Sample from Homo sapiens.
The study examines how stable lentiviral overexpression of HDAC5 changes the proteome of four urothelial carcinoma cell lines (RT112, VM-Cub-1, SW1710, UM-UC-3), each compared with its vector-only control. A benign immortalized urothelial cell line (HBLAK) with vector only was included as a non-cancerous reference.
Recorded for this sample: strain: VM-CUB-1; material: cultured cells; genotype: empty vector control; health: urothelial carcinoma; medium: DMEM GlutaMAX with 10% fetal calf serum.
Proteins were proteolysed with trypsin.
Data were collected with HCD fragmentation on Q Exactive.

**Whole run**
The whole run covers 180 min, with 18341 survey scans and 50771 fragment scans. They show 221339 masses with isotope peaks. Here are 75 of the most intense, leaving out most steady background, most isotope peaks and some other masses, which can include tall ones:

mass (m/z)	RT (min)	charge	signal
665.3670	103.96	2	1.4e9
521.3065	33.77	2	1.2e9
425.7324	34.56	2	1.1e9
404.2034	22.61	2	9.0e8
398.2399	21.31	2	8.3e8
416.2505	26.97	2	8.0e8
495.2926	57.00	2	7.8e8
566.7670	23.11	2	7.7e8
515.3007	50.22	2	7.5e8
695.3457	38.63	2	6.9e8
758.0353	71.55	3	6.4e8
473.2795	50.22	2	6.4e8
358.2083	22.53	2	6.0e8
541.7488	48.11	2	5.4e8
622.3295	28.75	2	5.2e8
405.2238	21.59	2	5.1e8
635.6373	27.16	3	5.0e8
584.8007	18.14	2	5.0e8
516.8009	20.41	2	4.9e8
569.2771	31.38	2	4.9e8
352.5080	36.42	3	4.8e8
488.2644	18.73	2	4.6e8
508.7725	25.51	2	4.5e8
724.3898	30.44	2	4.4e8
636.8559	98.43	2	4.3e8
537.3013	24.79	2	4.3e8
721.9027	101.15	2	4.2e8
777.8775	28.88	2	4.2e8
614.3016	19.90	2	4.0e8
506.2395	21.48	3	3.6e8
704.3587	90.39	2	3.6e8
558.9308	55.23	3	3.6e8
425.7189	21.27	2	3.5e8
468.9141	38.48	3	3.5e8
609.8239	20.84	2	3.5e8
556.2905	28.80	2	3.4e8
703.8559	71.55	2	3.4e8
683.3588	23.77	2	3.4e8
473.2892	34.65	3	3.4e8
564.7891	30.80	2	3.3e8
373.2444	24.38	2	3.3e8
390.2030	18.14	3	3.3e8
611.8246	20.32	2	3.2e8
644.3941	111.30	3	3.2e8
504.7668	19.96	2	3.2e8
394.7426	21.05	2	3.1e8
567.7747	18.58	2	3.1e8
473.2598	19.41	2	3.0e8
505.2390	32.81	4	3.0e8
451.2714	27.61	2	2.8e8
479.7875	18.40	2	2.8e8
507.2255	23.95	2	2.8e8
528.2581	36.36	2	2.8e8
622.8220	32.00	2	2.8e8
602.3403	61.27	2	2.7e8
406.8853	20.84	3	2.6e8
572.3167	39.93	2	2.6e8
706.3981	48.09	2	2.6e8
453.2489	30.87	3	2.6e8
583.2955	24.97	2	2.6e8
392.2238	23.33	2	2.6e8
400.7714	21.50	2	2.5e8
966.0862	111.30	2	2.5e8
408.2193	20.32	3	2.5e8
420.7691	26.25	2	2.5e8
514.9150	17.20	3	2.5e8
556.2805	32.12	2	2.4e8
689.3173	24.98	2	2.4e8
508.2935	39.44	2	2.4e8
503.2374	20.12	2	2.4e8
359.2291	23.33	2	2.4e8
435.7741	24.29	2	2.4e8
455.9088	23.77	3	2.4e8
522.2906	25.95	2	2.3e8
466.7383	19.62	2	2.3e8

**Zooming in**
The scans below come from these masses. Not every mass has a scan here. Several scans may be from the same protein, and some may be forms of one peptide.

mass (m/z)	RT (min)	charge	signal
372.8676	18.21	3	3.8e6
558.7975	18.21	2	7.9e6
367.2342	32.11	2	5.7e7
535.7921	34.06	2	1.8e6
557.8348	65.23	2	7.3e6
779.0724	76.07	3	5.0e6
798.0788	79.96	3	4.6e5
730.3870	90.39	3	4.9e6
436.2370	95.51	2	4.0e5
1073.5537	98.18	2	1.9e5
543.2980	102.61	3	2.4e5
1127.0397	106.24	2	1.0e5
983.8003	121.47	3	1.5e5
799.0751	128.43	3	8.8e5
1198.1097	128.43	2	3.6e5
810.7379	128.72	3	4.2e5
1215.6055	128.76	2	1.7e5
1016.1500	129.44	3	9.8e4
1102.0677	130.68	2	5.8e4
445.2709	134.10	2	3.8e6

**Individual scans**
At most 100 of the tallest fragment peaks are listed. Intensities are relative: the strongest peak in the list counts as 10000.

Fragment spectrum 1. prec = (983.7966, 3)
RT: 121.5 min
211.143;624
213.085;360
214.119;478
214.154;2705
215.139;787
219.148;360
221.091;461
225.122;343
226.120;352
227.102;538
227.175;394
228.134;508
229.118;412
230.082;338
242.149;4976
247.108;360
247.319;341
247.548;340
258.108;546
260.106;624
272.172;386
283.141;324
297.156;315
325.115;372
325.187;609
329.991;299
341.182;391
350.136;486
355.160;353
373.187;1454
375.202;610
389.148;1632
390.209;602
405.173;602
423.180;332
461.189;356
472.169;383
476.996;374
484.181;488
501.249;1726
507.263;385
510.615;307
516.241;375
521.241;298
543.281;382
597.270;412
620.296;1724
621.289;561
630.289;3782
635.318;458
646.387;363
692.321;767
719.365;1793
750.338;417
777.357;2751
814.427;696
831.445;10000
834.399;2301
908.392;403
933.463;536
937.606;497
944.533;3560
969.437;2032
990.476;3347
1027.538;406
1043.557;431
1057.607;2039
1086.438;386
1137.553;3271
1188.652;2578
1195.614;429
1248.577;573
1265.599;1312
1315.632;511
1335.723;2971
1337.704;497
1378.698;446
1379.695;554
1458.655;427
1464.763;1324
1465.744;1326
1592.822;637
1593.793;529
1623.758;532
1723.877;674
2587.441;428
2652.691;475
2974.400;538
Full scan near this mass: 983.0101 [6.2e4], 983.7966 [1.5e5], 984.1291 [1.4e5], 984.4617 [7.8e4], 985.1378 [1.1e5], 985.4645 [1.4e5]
Annotated peaks: 373.187: y3-NH3, 390.209: y3, 472.169: b5-H2O, 484.181: internal-PPC(cam)E, 501.249: y4-H2O, 597.270: internal-PPC(cam)EI, 620.296: y5, 719.365: y6, 834.399: y7, 933.463: y8, 990.476: y9, 1086.438: b10, 1137.553: y10, 1248.577: y11-NH3, 1265.599: y11, 1378.698: y12, 1379.695: y12 isotope
Candidate: GSEESPPC(cam)EILSGDIIQFGVDVTENTR [0.90]

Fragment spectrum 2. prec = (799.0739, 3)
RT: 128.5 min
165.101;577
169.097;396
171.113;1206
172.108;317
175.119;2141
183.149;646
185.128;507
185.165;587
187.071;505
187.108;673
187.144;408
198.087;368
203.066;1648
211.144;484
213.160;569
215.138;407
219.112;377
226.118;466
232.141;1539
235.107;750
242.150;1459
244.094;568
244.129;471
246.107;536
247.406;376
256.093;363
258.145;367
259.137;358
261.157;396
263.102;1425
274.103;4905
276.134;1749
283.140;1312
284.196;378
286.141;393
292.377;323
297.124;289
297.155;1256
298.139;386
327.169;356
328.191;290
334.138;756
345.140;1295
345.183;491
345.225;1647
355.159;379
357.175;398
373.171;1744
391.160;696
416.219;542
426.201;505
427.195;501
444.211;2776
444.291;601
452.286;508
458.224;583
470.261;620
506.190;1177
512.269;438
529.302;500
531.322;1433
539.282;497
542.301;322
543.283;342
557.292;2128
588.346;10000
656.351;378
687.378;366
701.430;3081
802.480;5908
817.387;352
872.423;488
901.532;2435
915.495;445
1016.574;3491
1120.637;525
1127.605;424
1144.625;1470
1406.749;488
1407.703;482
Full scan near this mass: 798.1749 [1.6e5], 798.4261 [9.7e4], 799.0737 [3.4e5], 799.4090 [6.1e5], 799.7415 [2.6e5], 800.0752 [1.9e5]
Annotated peaks: 169.097: internal-SV-H2O, 171.113: internal-AV, 175.119: y1, 185.128: internal-AL, 185.165: internal-LV-CO, 187.071: internal-DA, 187.108: internal-SV, 187.144: internal-TL-CO, 203.066: b2, 213.160: internal-LV, 215.138: internal-TL, 219.112: internal-AF, 226.118: internal-GSV-H2O, 232.141: y2, 235.107: internal-FD-CO, 242.150: internal-AVA, 244.094: internal-QD, 244.129: internal-GSV, 246.107: a3, 256.093: b3-H2O, 258.145: internal-LGS, 263.102: internal-FD, 274.103: b3, 276.134: internal-FQ, 284.196: internal-VAL, 286.141: internal-DAV, 334.138: internal-DAF, 345.225: y3, 355.159: b4-H2O, 357.175: internal-DAVA, 373.171: b4, 391.160: internal-DFQ, 426.201: b5-H2O, 444.211: b5, 444.291: y4, 506.190: internal-DFQD, 531.322: y5, 539.282: b6-H2O, 557.292: b6, 588.346: y6, 656.351: b7, 701.430: y7, 802.480: y8, 901.532: y9, 1016.574: y10, 1127.605: y11-NH3, 1144.625: y11, 1406.749: y13
Candidate: SDAVALVDAFDFQDVTLGSVLGR [0.99]

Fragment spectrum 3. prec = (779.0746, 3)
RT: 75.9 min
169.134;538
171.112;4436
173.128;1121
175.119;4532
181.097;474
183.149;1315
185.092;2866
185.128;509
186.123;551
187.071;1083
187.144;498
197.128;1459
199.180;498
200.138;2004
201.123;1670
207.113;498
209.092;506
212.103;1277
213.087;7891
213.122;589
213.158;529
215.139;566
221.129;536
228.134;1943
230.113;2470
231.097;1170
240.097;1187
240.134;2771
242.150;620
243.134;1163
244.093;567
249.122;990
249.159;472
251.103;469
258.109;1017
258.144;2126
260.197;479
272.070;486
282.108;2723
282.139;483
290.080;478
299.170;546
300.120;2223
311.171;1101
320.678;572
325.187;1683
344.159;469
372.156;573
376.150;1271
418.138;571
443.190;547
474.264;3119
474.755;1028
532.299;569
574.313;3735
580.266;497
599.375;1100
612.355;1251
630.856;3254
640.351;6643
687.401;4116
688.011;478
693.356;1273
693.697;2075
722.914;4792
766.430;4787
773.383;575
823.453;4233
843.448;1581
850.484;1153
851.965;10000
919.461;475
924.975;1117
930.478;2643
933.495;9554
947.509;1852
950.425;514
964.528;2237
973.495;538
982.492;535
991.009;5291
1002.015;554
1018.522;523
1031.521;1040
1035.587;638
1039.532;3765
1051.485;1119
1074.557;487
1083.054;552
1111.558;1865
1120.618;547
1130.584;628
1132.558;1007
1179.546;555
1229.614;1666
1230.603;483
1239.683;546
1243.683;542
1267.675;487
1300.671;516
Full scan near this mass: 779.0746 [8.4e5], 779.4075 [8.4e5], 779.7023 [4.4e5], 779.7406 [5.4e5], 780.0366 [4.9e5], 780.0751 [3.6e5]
Annotated peaks: 171.112: b2, 173.128: internal-LS-CO, 175.119: y1, 185.092: internal-SP, 185.128: internal-AL, 201.123: internal-LS, 213.087: internal-PD, 240.134: b3-H2O, 258.144: b3, 282.108: internal-SPD-H2O, 300.120: internal-SPD, 376.150: internal-PDY, 474.264: y4, 574.313: y10 2+, 612.355: y5-H2O, 630.856: y11 2+, 687.401: y12 2+, 693.356: y19 3+, 693.697: y19 3+ isotope, 722.914: y13 2+, 766.430: y14 2+, 823.453: y15 2+, 843.448: y16-NH3 2+, 851.965: y16 2+, 924.975: y17-NH3 2+, 930.478: y8-NH3, 933.495: y17 2+, 947.509: y8, 982.492: y18-NH3 2+, 991.009: y18 2+, 1039.532: y19 2+, 1083.054: y20 2+, 1111.558: y21 2+, 1130.584: y10-NH3, 1243.683: y11-NH3
Candidate: LGSPDYGNSALLSLPGYRPTTR [0.99]

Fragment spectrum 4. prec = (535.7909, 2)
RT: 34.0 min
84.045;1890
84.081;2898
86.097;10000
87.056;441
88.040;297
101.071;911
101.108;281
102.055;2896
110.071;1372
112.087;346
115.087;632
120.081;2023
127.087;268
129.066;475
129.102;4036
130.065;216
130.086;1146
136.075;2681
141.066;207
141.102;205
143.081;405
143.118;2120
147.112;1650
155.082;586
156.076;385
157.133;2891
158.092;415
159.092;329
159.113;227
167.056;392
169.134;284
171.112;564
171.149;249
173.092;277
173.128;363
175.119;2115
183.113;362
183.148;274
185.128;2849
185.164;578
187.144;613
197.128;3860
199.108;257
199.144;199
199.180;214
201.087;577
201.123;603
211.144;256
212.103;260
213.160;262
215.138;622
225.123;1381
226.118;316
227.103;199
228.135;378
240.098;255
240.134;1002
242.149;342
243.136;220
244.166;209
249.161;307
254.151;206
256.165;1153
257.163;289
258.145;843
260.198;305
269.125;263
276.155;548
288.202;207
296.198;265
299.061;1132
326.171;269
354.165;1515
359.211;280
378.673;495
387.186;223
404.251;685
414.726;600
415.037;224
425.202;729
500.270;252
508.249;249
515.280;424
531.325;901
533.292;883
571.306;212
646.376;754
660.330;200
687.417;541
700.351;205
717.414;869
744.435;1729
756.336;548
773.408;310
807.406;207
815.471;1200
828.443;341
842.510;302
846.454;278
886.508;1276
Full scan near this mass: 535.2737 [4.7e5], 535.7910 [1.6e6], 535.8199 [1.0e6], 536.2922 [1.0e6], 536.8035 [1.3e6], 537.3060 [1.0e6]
Annotated peaks: 84.045: a1, 84.081: imm(K-NH3), 86.097: imm(L/I), 101.071: imm(Q), 101.108: imm(K), 102.055: imm(E), 129.102: y1-H2O, 130.086: y1-NH3, 147.112: y1, 197.128: a2, 225.123: b2, 258.145: y2-H2O, 276.155: y2, 326.171: a3, 354.165: b3, 359.211: y6 2+, 387.186: internal-EKE, 404.251: y3, 414.726: y7-H2O 2+, 425.202: b4, 500.270: internal-LEKE, 515.280: y4-H2O, 533.292: y4, 646.376: y5, 717.414: y6, 828.443: y7-H2O, 846.454: y7
Candidate: (pyro)-QLEALEKEK [0.99]

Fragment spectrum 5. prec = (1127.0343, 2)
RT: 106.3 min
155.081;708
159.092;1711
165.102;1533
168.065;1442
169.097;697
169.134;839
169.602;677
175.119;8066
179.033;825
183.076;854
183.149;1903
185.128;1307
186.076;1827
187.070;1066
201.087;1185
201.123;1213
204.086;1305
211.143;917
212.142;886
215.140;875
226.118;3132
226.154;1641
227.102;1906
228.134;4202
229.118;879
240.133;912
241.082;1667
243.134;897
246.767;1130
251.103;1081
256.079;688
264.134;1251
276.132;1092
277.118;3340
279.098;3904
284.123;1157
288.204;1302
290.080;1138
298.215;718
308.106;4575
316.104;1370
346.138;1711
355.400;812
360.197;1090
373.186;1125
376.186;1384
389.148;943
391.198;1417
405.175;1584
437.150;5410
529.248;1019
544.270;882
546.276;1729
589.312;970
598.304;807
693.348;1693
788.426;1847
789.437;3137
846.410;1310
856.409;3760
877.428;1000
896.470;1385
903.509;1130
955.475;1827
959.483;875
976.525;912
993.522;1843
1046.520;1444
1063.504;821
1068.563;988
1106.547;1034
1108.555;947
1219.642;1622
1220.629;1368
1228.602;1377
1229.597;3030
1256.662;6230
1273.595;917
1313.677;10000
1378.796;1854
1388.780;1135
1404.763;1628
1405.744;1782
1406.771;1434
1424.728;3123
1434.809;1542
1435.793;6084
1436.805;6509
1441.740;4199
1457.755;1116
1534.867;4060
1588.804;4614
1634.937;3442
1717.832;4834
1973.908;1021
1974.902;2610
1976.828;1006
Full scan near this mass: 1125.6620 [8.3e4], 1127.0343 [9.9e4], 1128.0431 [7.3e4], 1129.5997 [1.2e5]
Annotated peaks: 159.092: imm(W), 175.119: y1, 308.106: b2, 376.186: internal-VEF, 389.148: internal-C(cam)EV, 405.175: internal-EFQ, 437.150: b3, 589.312: y4, 846.410: y6, 959.483: y7, 1046.520: y8, 1256.662: y10, 1313.677: y11, 1424.728: y12-NH3, 1441.740: y12, 1588.804: y13, 1717.832: y14
Candidate: FC(cam)EVEFQGPLSIQEEWVR [0.99]

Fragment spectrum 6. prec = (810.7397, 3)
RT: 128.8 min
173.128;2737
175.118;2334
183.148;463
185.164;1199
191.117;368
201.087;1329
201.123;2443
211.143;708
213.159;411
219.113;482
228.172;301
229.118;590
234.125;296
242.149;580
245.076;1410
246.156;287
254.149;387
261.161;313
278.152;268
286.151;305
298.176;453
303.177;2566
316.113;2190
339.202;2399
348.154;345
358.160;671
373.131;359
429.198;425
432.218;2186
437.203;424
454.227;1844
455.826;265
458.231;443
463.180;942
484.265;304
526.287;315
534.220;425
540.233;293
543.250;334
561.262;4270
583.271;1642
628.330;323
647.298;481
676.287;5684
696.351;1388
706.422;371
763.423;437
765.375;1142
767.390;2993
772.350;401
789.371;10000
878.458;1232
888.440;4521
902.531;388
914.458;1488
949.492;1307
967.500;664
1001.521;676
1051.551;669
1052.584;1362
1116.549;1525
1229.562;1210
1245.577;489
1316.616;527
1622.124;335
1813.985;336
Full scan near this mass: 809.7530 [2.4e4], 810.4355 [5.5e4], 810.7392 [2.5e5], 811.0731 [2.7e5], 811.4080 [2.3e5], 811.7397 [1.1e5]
Annotated peaks: 173.128: a2, 175.118: y1, 183.148: internal-LP-CO, 185.164: internal-LV-CO, 191.117: internal-AF-CO, 201.087: internal-AE, 201.123: b2, 211.143: internal-LP, 213.159: internal-LV, 219.113: internal-AF, 229.118: internal-DL, 242.149: internal-LQ, 245.076: internal-DE, 246.156: y2, 286.151: y3-NH3, 298.176: b3, 303.177: y3, 316.113: internal-AED, 339.202: internal-PLQ, 348.154: internal-FAE, 358.160: internal-DEL, 373.131: internal-QDE, 429.198: internal-DELA, 432.218: y4, 454.227: internal-PLQD, 463.180: internal-FAED, 543.250: y5-H2O, 561.262: y5, 583.271: internal-PLQDE, 676.287: y6, 696.351: internal-PLQDEL, 765.375: b7-H2O, 772.350: y7-NH3, 789.371: y7, 878.458: b8-H2O, 888.440: y8, 949.492: b9-H2O, 967.500: b9, 1001.521: y9, 1116.549: y10, 1316.616: y12
Candidate: SLPLQDELAFAEDLVLDEEGAR [0.99]

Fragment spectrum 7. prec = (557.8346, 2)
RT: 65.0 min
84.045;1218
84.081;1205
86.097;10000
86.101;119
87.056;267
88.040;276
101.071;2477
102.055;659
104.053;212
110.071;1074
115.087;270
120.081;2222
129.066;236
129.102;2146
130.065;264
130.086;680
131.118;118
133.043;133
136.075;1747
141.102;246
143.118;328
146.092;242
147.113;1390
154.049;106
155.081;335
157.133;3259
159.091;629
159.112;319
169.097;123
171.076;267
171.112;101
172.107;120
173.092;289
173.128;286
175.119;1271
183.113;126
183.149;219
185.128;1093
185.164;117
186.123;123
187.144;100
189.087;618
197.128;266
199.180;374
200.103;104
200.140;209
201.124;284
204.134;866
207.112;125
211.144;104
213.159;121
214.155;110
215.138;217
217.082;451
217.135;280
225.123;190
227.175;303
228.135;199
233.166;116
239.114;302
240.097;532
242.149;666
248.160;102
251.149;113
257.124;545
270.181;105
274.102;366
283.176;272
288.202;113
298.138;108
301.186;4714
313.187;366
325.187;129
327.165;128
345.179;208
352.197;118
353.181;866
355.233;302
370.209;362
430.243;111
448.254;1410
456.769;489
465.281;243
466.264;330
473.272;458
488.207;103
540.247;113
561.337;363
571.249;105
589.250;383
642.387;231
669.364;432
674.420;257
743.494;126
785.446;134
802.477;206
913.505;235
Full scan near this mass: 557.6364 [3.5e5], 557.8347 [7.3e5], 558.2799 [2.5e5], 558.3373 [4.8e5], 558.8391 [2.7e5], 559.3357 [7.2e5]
Annotated peaks: 84.045: imm(Q-NH3), 84.081: imm(K-NH3), 86.097: imm(L/I), 101.071: imm(Q), 120.081: imm(F), 129.102: y1-H2O, 130.086: y1-NH3, 147.113: y1, 155.081: internal-PG, 157.133: a2, 185.128: b2, 186.123: y2-H2O, 199.180: internal-LL-CO, 204.134: y2, 214.155: internal-LQ-CO, 227.175: internal-LL, 242.149: internal-LQ, 257.124: internal-QQ, 283.176: y3-H2O, 301.186: y3, 313.187: b3, 355.233: internal-QLL, 370.209: internal-LQQ, 430.243: y4-H2O, 448.254: y4, 561.337: y5, 674.420: y6, 802.477: y7, 913.505: y8-NH3
Candidate: ALQQLLFPGK [0.99]

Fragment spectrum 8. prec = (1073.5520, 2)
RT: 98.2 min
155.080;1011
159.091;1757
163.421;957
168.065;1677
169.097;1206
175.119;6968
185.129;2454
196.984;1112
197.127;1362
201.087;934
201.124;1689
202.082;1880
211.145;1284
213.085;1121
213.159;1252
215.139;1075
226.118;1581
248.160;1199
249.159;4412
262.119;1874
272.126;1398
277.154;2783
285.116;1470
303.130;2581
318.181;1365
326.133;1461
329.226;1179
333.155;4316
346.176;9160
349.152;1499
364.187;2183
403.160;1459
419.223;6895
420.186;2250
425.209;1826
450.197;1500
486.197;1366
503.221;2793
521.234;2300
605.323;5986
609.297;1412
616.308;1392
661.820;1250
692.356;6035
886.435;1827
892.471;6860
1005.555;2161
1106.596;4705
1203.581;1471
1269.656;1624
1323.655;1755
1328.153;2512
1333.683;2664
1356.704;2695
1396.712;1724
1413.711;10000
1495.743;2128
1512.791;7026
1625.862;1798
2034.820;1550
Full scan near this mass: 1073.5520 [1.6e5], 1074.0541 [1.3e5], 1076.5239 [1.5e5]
Annotated peaks: 185.129: internal-AL, 197.127: internal-TL-H2O, 201.124: internal-LS, 202.082: internal-SN, 213.159: internal-LV, 215.139: internal-TL, 248.160: y2, 262.119: internal-NF, 285.116: b3-H2O, 303.130: b3, 333.155: internal-NFA, 349.152: internal-SNF, 419.223: y4, 420.186: internal-SNFA, 450.197: b4, 503.221: b5-H2O, 521.234: b5, 605.323: y6, 616.308: b6-H2O, 692.356: y7, 892.471: y9, 1005.555: y10, 1106.596: y11, 1269.656: y12, 1323.655: b13-H2O, 1356.704: y13, 1396.712: y14-NH3, 1413.711: y14, 1495.743: y15-NH3, 1512.791: y15, 1625.862: y16
Candidate: TSNFALVGSYTLSLSSVGNTK [0.99]

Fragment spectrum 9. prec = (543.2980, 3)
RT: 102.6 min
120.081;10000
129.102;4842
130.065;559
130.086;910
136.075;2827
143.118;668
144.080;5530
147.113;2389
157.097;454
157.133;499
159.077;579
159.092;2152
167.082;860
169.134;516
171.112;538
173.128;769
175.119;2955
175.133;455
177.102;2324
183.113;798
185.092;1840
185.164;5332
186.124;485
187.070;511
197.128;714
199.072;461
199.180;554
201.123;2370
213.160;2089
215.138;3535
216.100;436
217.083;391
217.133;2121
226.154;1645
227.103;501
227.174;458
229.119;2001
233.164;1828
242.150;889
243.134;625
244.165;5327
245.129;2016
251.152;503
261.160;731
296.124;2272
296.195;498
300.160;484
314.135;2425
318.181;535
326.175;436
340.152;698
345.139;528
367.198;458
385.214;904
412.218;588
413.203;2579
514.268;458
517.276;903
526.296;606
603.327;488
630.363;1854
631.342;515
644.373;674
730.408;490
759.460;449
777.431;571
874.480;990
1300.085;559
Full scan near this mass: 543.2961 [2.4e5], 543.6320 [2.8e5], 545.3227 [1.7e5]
Annotated peaks: 120.081: imm(F), 129.102: y1-H2O, 130.086: y1-NH3, 147.113: y1, 159.092: imm(W), 185.164: a2, 213.160: b2, 226.154: y2-H2O, 244.165: y2, 296.124: internal-PSE-H2O, 314.135: internal-PSE, 413.203: internal-VPSE, 517.276: y4, 526.296: b5, 630.363: y5, 777.431: y6, 874.480: y7
Candidate: IVPSEVEPFLSWPK [0.99]

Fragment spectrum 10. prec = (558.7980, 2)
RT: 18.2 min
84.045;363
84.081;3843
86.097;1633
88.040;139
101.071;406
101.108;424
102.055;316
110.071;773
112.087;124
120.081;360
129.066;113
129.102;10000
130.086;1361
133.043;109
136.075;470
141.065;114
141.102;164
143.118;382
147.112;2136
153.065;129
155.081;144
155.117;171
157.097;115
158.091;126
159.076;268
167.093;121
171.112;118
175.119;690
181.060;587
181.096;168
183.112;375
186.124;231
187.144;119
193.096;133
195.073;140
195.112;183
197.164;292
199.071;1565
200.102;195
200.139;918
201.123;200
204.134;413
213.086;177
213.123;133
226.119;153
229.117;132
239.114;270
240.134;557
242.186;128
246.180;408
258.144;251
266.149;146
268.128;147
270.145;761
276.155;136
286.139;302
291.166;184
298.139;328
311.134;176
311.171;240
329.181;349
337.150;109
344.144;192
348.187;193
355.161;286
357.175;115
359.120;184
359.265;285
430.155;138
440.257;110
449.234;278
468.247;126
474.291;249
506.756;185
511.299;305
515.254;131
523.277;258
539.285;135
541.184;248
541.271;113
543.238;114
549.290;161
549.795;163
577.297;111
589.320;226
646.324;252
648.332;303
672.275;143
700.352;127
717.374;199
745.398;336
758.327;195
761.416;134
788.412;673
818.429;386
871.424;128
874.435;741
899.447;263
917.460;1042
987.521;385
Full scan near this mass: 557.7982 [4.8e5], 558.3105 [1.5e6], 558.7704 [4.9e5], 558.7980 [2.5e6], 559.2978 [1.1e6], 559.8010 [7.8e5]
Annotated peaks: 84.045: imm(E-H2O), 84.081: imm(K-NH3), 86.097: imm(L/I), 88.040: imm(D), 101.071: imm(Q), 101.108: imm(K), 102.055: imm(E), 129.102: y1-H2O, 130.086: y1-NH3, 147.112: y1, 183.112: b2-NH3, 200.139: b2, 246.180: y2, 311.171: b3-H2O, 329.181: b3, 344.144: internal-DDL, 359.120: internal-QDD, 359.265: y3, 430.155: internal-AQDD, 474.291: y4, 523.277: y9 2+, 549.795: precursor-H2O 2+, 589.320: y5, 700.352: y6-NH3, 717.374: y6, 758.327: b7, 788.412: y7, 871.424: b8, 899.447: y8-H2O, 917.460: y8
Candidate: AKEAQDDLVK [0.99]

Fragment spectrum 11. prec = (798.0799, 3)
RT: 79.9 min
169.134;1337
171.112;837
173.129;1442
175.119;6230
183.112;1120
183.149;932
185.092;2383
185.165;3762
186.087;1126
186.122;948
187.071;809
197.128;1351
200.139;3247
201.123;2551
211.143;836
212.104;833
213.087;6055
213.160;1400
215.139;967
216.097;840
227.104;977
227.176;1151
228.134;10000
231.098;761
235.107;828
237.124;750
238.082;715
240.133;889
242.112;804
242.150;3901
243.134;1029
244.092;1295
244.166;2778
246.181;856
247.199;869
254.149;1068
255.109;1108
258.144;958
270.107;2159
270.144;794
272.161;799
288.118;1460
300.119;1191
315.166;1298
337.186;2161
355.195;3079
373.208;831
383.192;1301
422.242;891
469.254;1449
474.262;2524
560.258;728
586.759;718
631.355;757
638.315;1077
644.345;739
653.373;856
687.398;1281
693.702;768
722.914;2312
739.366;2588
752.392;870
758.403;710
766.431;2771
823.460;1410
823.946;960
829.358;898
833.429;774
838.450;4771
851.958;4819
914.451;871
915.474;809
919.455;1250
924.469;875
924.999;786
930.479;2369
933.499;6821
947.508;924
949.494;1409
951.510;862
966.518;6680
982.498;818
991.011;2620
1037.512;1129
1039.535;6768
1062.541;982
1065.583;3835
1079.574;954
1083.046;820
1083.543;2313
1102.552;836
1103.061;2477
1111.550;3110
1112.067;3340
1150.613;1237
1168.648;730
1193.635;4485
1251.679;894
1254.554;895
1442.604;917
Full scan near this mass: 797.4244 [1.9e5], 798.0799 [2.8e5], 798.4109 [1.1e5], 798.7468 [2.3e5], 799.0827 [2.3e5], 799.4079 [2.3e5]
Compared with scan 3, the neutral mass is about 57.02 Da heavier. Shared peaks include that scan's y14 2+, y15 2+, y16 2+, y17 2+, y18 2+, y19 2+, y20 2+ and y21 2+. Moved by the same mass: that scan's b2 to 228.134, b3 to 315.166.
Annotated peaks: 171.112: b1, 175.119: y1, 200.139: a2, 228.134: b2, 242.112: internal-GSP, 254.149: internal-SAL-H2O, 272.161: internal-SAL, 300.119: internal-SPD, 315.166: b3, 355.195: internal-SLPG, 474.262: y4, 687.398: y12 2+, 722.914: y13 2+, 766.431: y14 2+, 823.460: y15 2+, 833.429: y7-NH3, 851.958: y16 2+, 930.479: y8-NH3, 933.499: y17 2+, 947.508: y8, 982.498: y18-NH3 2+, 991.011: y18 2+, 1039.535: y19 2+, 1083.046: y20 2+, 1102.552: y21-H2O 2+, 1103.061: y21-NH3 2+, 1111.550: y21 2+
Candidate: (cam)-LGSPDYGNSALLSLPGYRPTTR [0.85]; alternatively another sequence or form [0.15]

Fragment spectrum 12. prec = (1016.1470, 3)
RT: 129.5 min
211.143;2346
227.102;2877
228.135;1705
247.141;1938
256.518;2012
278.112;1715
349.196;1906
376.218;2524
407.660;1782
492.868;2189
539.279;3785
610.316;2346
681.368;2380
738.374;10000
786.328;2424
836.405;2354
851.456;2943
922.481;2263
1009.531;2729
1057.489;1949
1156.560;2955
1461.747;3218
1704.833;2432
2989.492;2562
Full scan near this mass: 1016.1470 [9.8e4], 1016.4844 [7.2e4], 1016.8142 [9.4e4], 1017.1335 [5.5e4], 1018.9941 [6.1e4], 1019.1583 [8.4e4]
Annotated peaks: 227.102: internal-PE, 247.141: internal-VF, 376.218: y4, 539.279: y5, 610.316: y6, 738.374: y8, 851.456: y9, 922.481: y10, 1009.531: y11
Candidate: SGPEYASFFAVMGASAAM(ox)VFSALGAAYGTAK [0.50]; alternatively SGPEYASFFAVM(ox)GASAAMVFSALGAAYGTAK [0.40]
Same sequence; the site is what is uncertain.

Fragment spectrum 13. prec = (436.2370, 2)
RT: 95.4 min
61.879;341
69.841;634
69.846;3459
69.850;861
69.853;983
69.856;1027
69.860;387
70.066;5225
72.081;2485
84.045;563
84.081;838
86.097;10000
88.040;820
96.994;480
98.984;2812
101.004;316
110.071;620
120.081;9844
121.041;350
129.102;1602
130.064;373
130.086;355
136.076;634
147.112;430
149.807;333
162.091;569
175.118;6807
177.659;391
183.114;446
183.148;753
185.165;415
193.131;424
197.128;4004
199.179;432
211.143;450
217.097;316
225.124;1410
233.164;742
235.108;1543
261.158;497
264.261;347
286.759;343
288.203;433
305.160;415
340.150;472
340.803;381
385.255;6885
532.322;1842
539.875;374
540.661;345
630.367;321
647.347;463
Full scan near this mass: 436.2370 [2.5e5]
Annotated peaks: 70.066: imm(P), 84.045: a1, 86.097: imm(L/I), 88.040: imm(D), 120.081: imm(F), 175.118: y1, 183.148: internal-PL-CO, 197.128: a2, 211.143: internal-PL, 225.124: b2, 288.203: y2, 340.150: b3, 385.255: y3, 532.322: y4, 647.347: y5
Candidate: (pyro)-QIDFPLR [0.99]

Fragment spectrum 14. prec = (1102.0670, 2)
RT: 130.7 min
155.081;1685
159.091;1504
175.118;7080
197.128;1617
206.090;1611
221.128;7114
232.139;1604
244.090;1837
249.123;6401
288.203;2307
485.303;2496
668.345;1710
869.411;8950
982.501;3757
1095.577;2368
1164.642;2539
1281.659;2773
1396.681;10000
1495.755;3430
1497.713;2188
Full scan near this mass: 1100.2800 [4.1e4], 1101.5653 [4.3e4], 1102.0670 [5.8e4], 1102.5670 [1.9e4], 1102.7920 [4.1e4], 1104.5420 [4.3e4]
Annotated peaks: 159.091: imm(W), 175.118: y1, 221.128: a2, 249.123: b2, 869.411: y8, 982.501: y9, 1095.577: y10, 1281.659: y11, 1396.681: y12, 1495.755: y13
Candidate: TFLGSSLVDWLISNSFTASR as its M+2 isotope [0.90]

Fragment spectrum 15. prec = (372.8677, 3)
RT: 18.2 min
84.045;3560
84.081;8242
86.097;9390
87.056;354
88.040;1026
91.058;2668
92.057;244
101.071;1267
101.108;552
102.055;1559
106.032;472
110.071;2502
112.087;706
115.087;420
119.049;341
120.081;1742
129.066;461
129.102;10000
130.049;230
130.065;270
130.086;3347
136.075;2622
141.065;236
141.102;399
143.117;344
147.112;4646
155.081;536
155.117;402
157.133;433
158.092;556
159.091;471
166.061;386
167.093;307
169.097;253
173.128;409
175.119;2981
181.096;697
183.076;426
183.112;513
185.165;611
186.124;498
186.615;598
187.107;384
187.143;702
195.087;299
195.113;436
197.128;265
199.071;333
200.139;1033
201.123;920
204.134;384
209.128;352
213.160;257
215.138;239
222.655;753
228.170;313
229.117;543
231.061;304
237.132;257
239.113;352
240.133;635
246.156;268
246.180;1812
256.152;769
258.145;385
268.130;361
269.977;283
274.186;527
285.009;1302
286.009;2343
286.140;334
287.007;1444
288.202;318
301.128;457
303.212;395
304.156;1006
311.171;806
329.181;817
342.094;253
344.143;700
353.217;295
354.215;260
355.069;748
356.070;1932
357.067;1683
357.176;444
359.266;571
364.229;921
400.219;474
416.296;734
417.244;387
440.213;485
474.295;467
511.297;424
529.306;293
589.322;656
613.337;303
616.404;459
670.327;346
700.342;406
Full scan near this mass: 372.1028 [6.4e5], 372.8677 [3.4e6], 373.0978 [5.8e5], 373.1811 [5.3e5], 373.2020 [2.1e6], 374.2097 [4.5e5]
The same neutral mass as scan 10, at another charge and at about the same time. The peaks in common include that scan's b2, b3, y1, y2, y3, y4 and y5.
Annotated peaks: 84.045: imm(E-H2O), 84.081: imm(K-NH3), 86.097: imm(L/I), 88.040: imm(D), 101.071: imm(Q), 101.108: imm(K), 102.055: imm(E), 129.102: y1-H2O, 130.086: y1-NH3, 147.112: y1, 183.112: b2-NH3, 200.139: b2, 228.170: y2-H2O, 246.180: y2, 311.171: b3-H2O, 329.181: b3, 344.143: internal-DDL, 359.266: y3, 400.219: b4, 474.295: y4, 589.322: y5, 700.342: y6-NH3
Candidate: AKEAQDDLVK [0.99]

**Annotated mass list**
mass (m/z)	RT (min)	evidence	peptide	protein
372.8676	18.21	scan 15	AKEAQDDLVK	EZR
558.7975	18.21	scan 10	AKEAQDDLVK	EZR
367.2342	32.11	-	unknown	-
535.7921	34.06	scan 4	(pyro)-QLEALEKEK	NUMA1
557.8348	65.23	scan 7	ALQQLLFPGK	SLC38A5
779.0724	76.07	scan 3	LGSPDYGNSALLSLPGYRPTTR	NUMA1
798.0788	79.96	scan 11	(cam)-LGSPDYGNSALLSLPGYRPTTR	NUMA1
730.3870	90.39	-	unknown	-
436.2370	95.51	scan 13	(pyro)-QIDFPLR	IGF2BP2
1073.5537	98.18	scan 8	TSNFALVGSYTLSLSSVGNTK	ANLN
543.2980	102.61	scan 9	IVPSEVEPFLSWPK	SLC38A5
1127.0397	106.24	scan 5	FC(cam)EVEFQGPLSIQEEWVR	WIZ (or a close relative)
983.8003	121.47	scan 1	GSEESPPC(cam)EILSGDIIQFGVDVTENTR	SLMAP
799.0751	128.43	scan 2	SDAVALVDAFDFQDVTLGSVLGR	ACOX1
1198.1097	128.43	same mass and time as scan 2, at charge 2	SDAVALVDAFDFQDVTLGSVLGR	ACOX1
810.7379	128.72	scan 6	SLPLQDELAFAEDLVLDEEGAR	ESRRA
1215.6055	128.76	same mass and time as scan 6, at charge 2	SLPLQDELAFAEDLVLDEEGAR	ESRRA
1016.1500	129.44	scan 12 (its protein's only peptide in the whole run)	SGPEYASFFAVMGASAAM(ox)VFSALGAAYGTAK (site uncertain)	ATP6V0C (rests on one peptide)
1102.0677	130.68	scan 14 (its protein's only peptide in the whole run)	TFLGSSLVDWLISNSFTASR as its M+2 isotope	PLEK2 (rests on one peptide)
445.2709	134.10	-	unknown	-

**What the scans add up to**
- Scans 3, 4 and 11: 2 peptides of Nuclear mitotic apparatus protein 1 (NUMA1, Q14980). These scans cover residues 605-613 and 1860-1881 of its 2115 residues.
- Scans 7 and 9: 2 peptides of Sodium-coupled neutral amino acid transporter 5 (SLC38A5, Q8WUX1). These scans cover residues 360-369 and 424-437 of its 472 residues.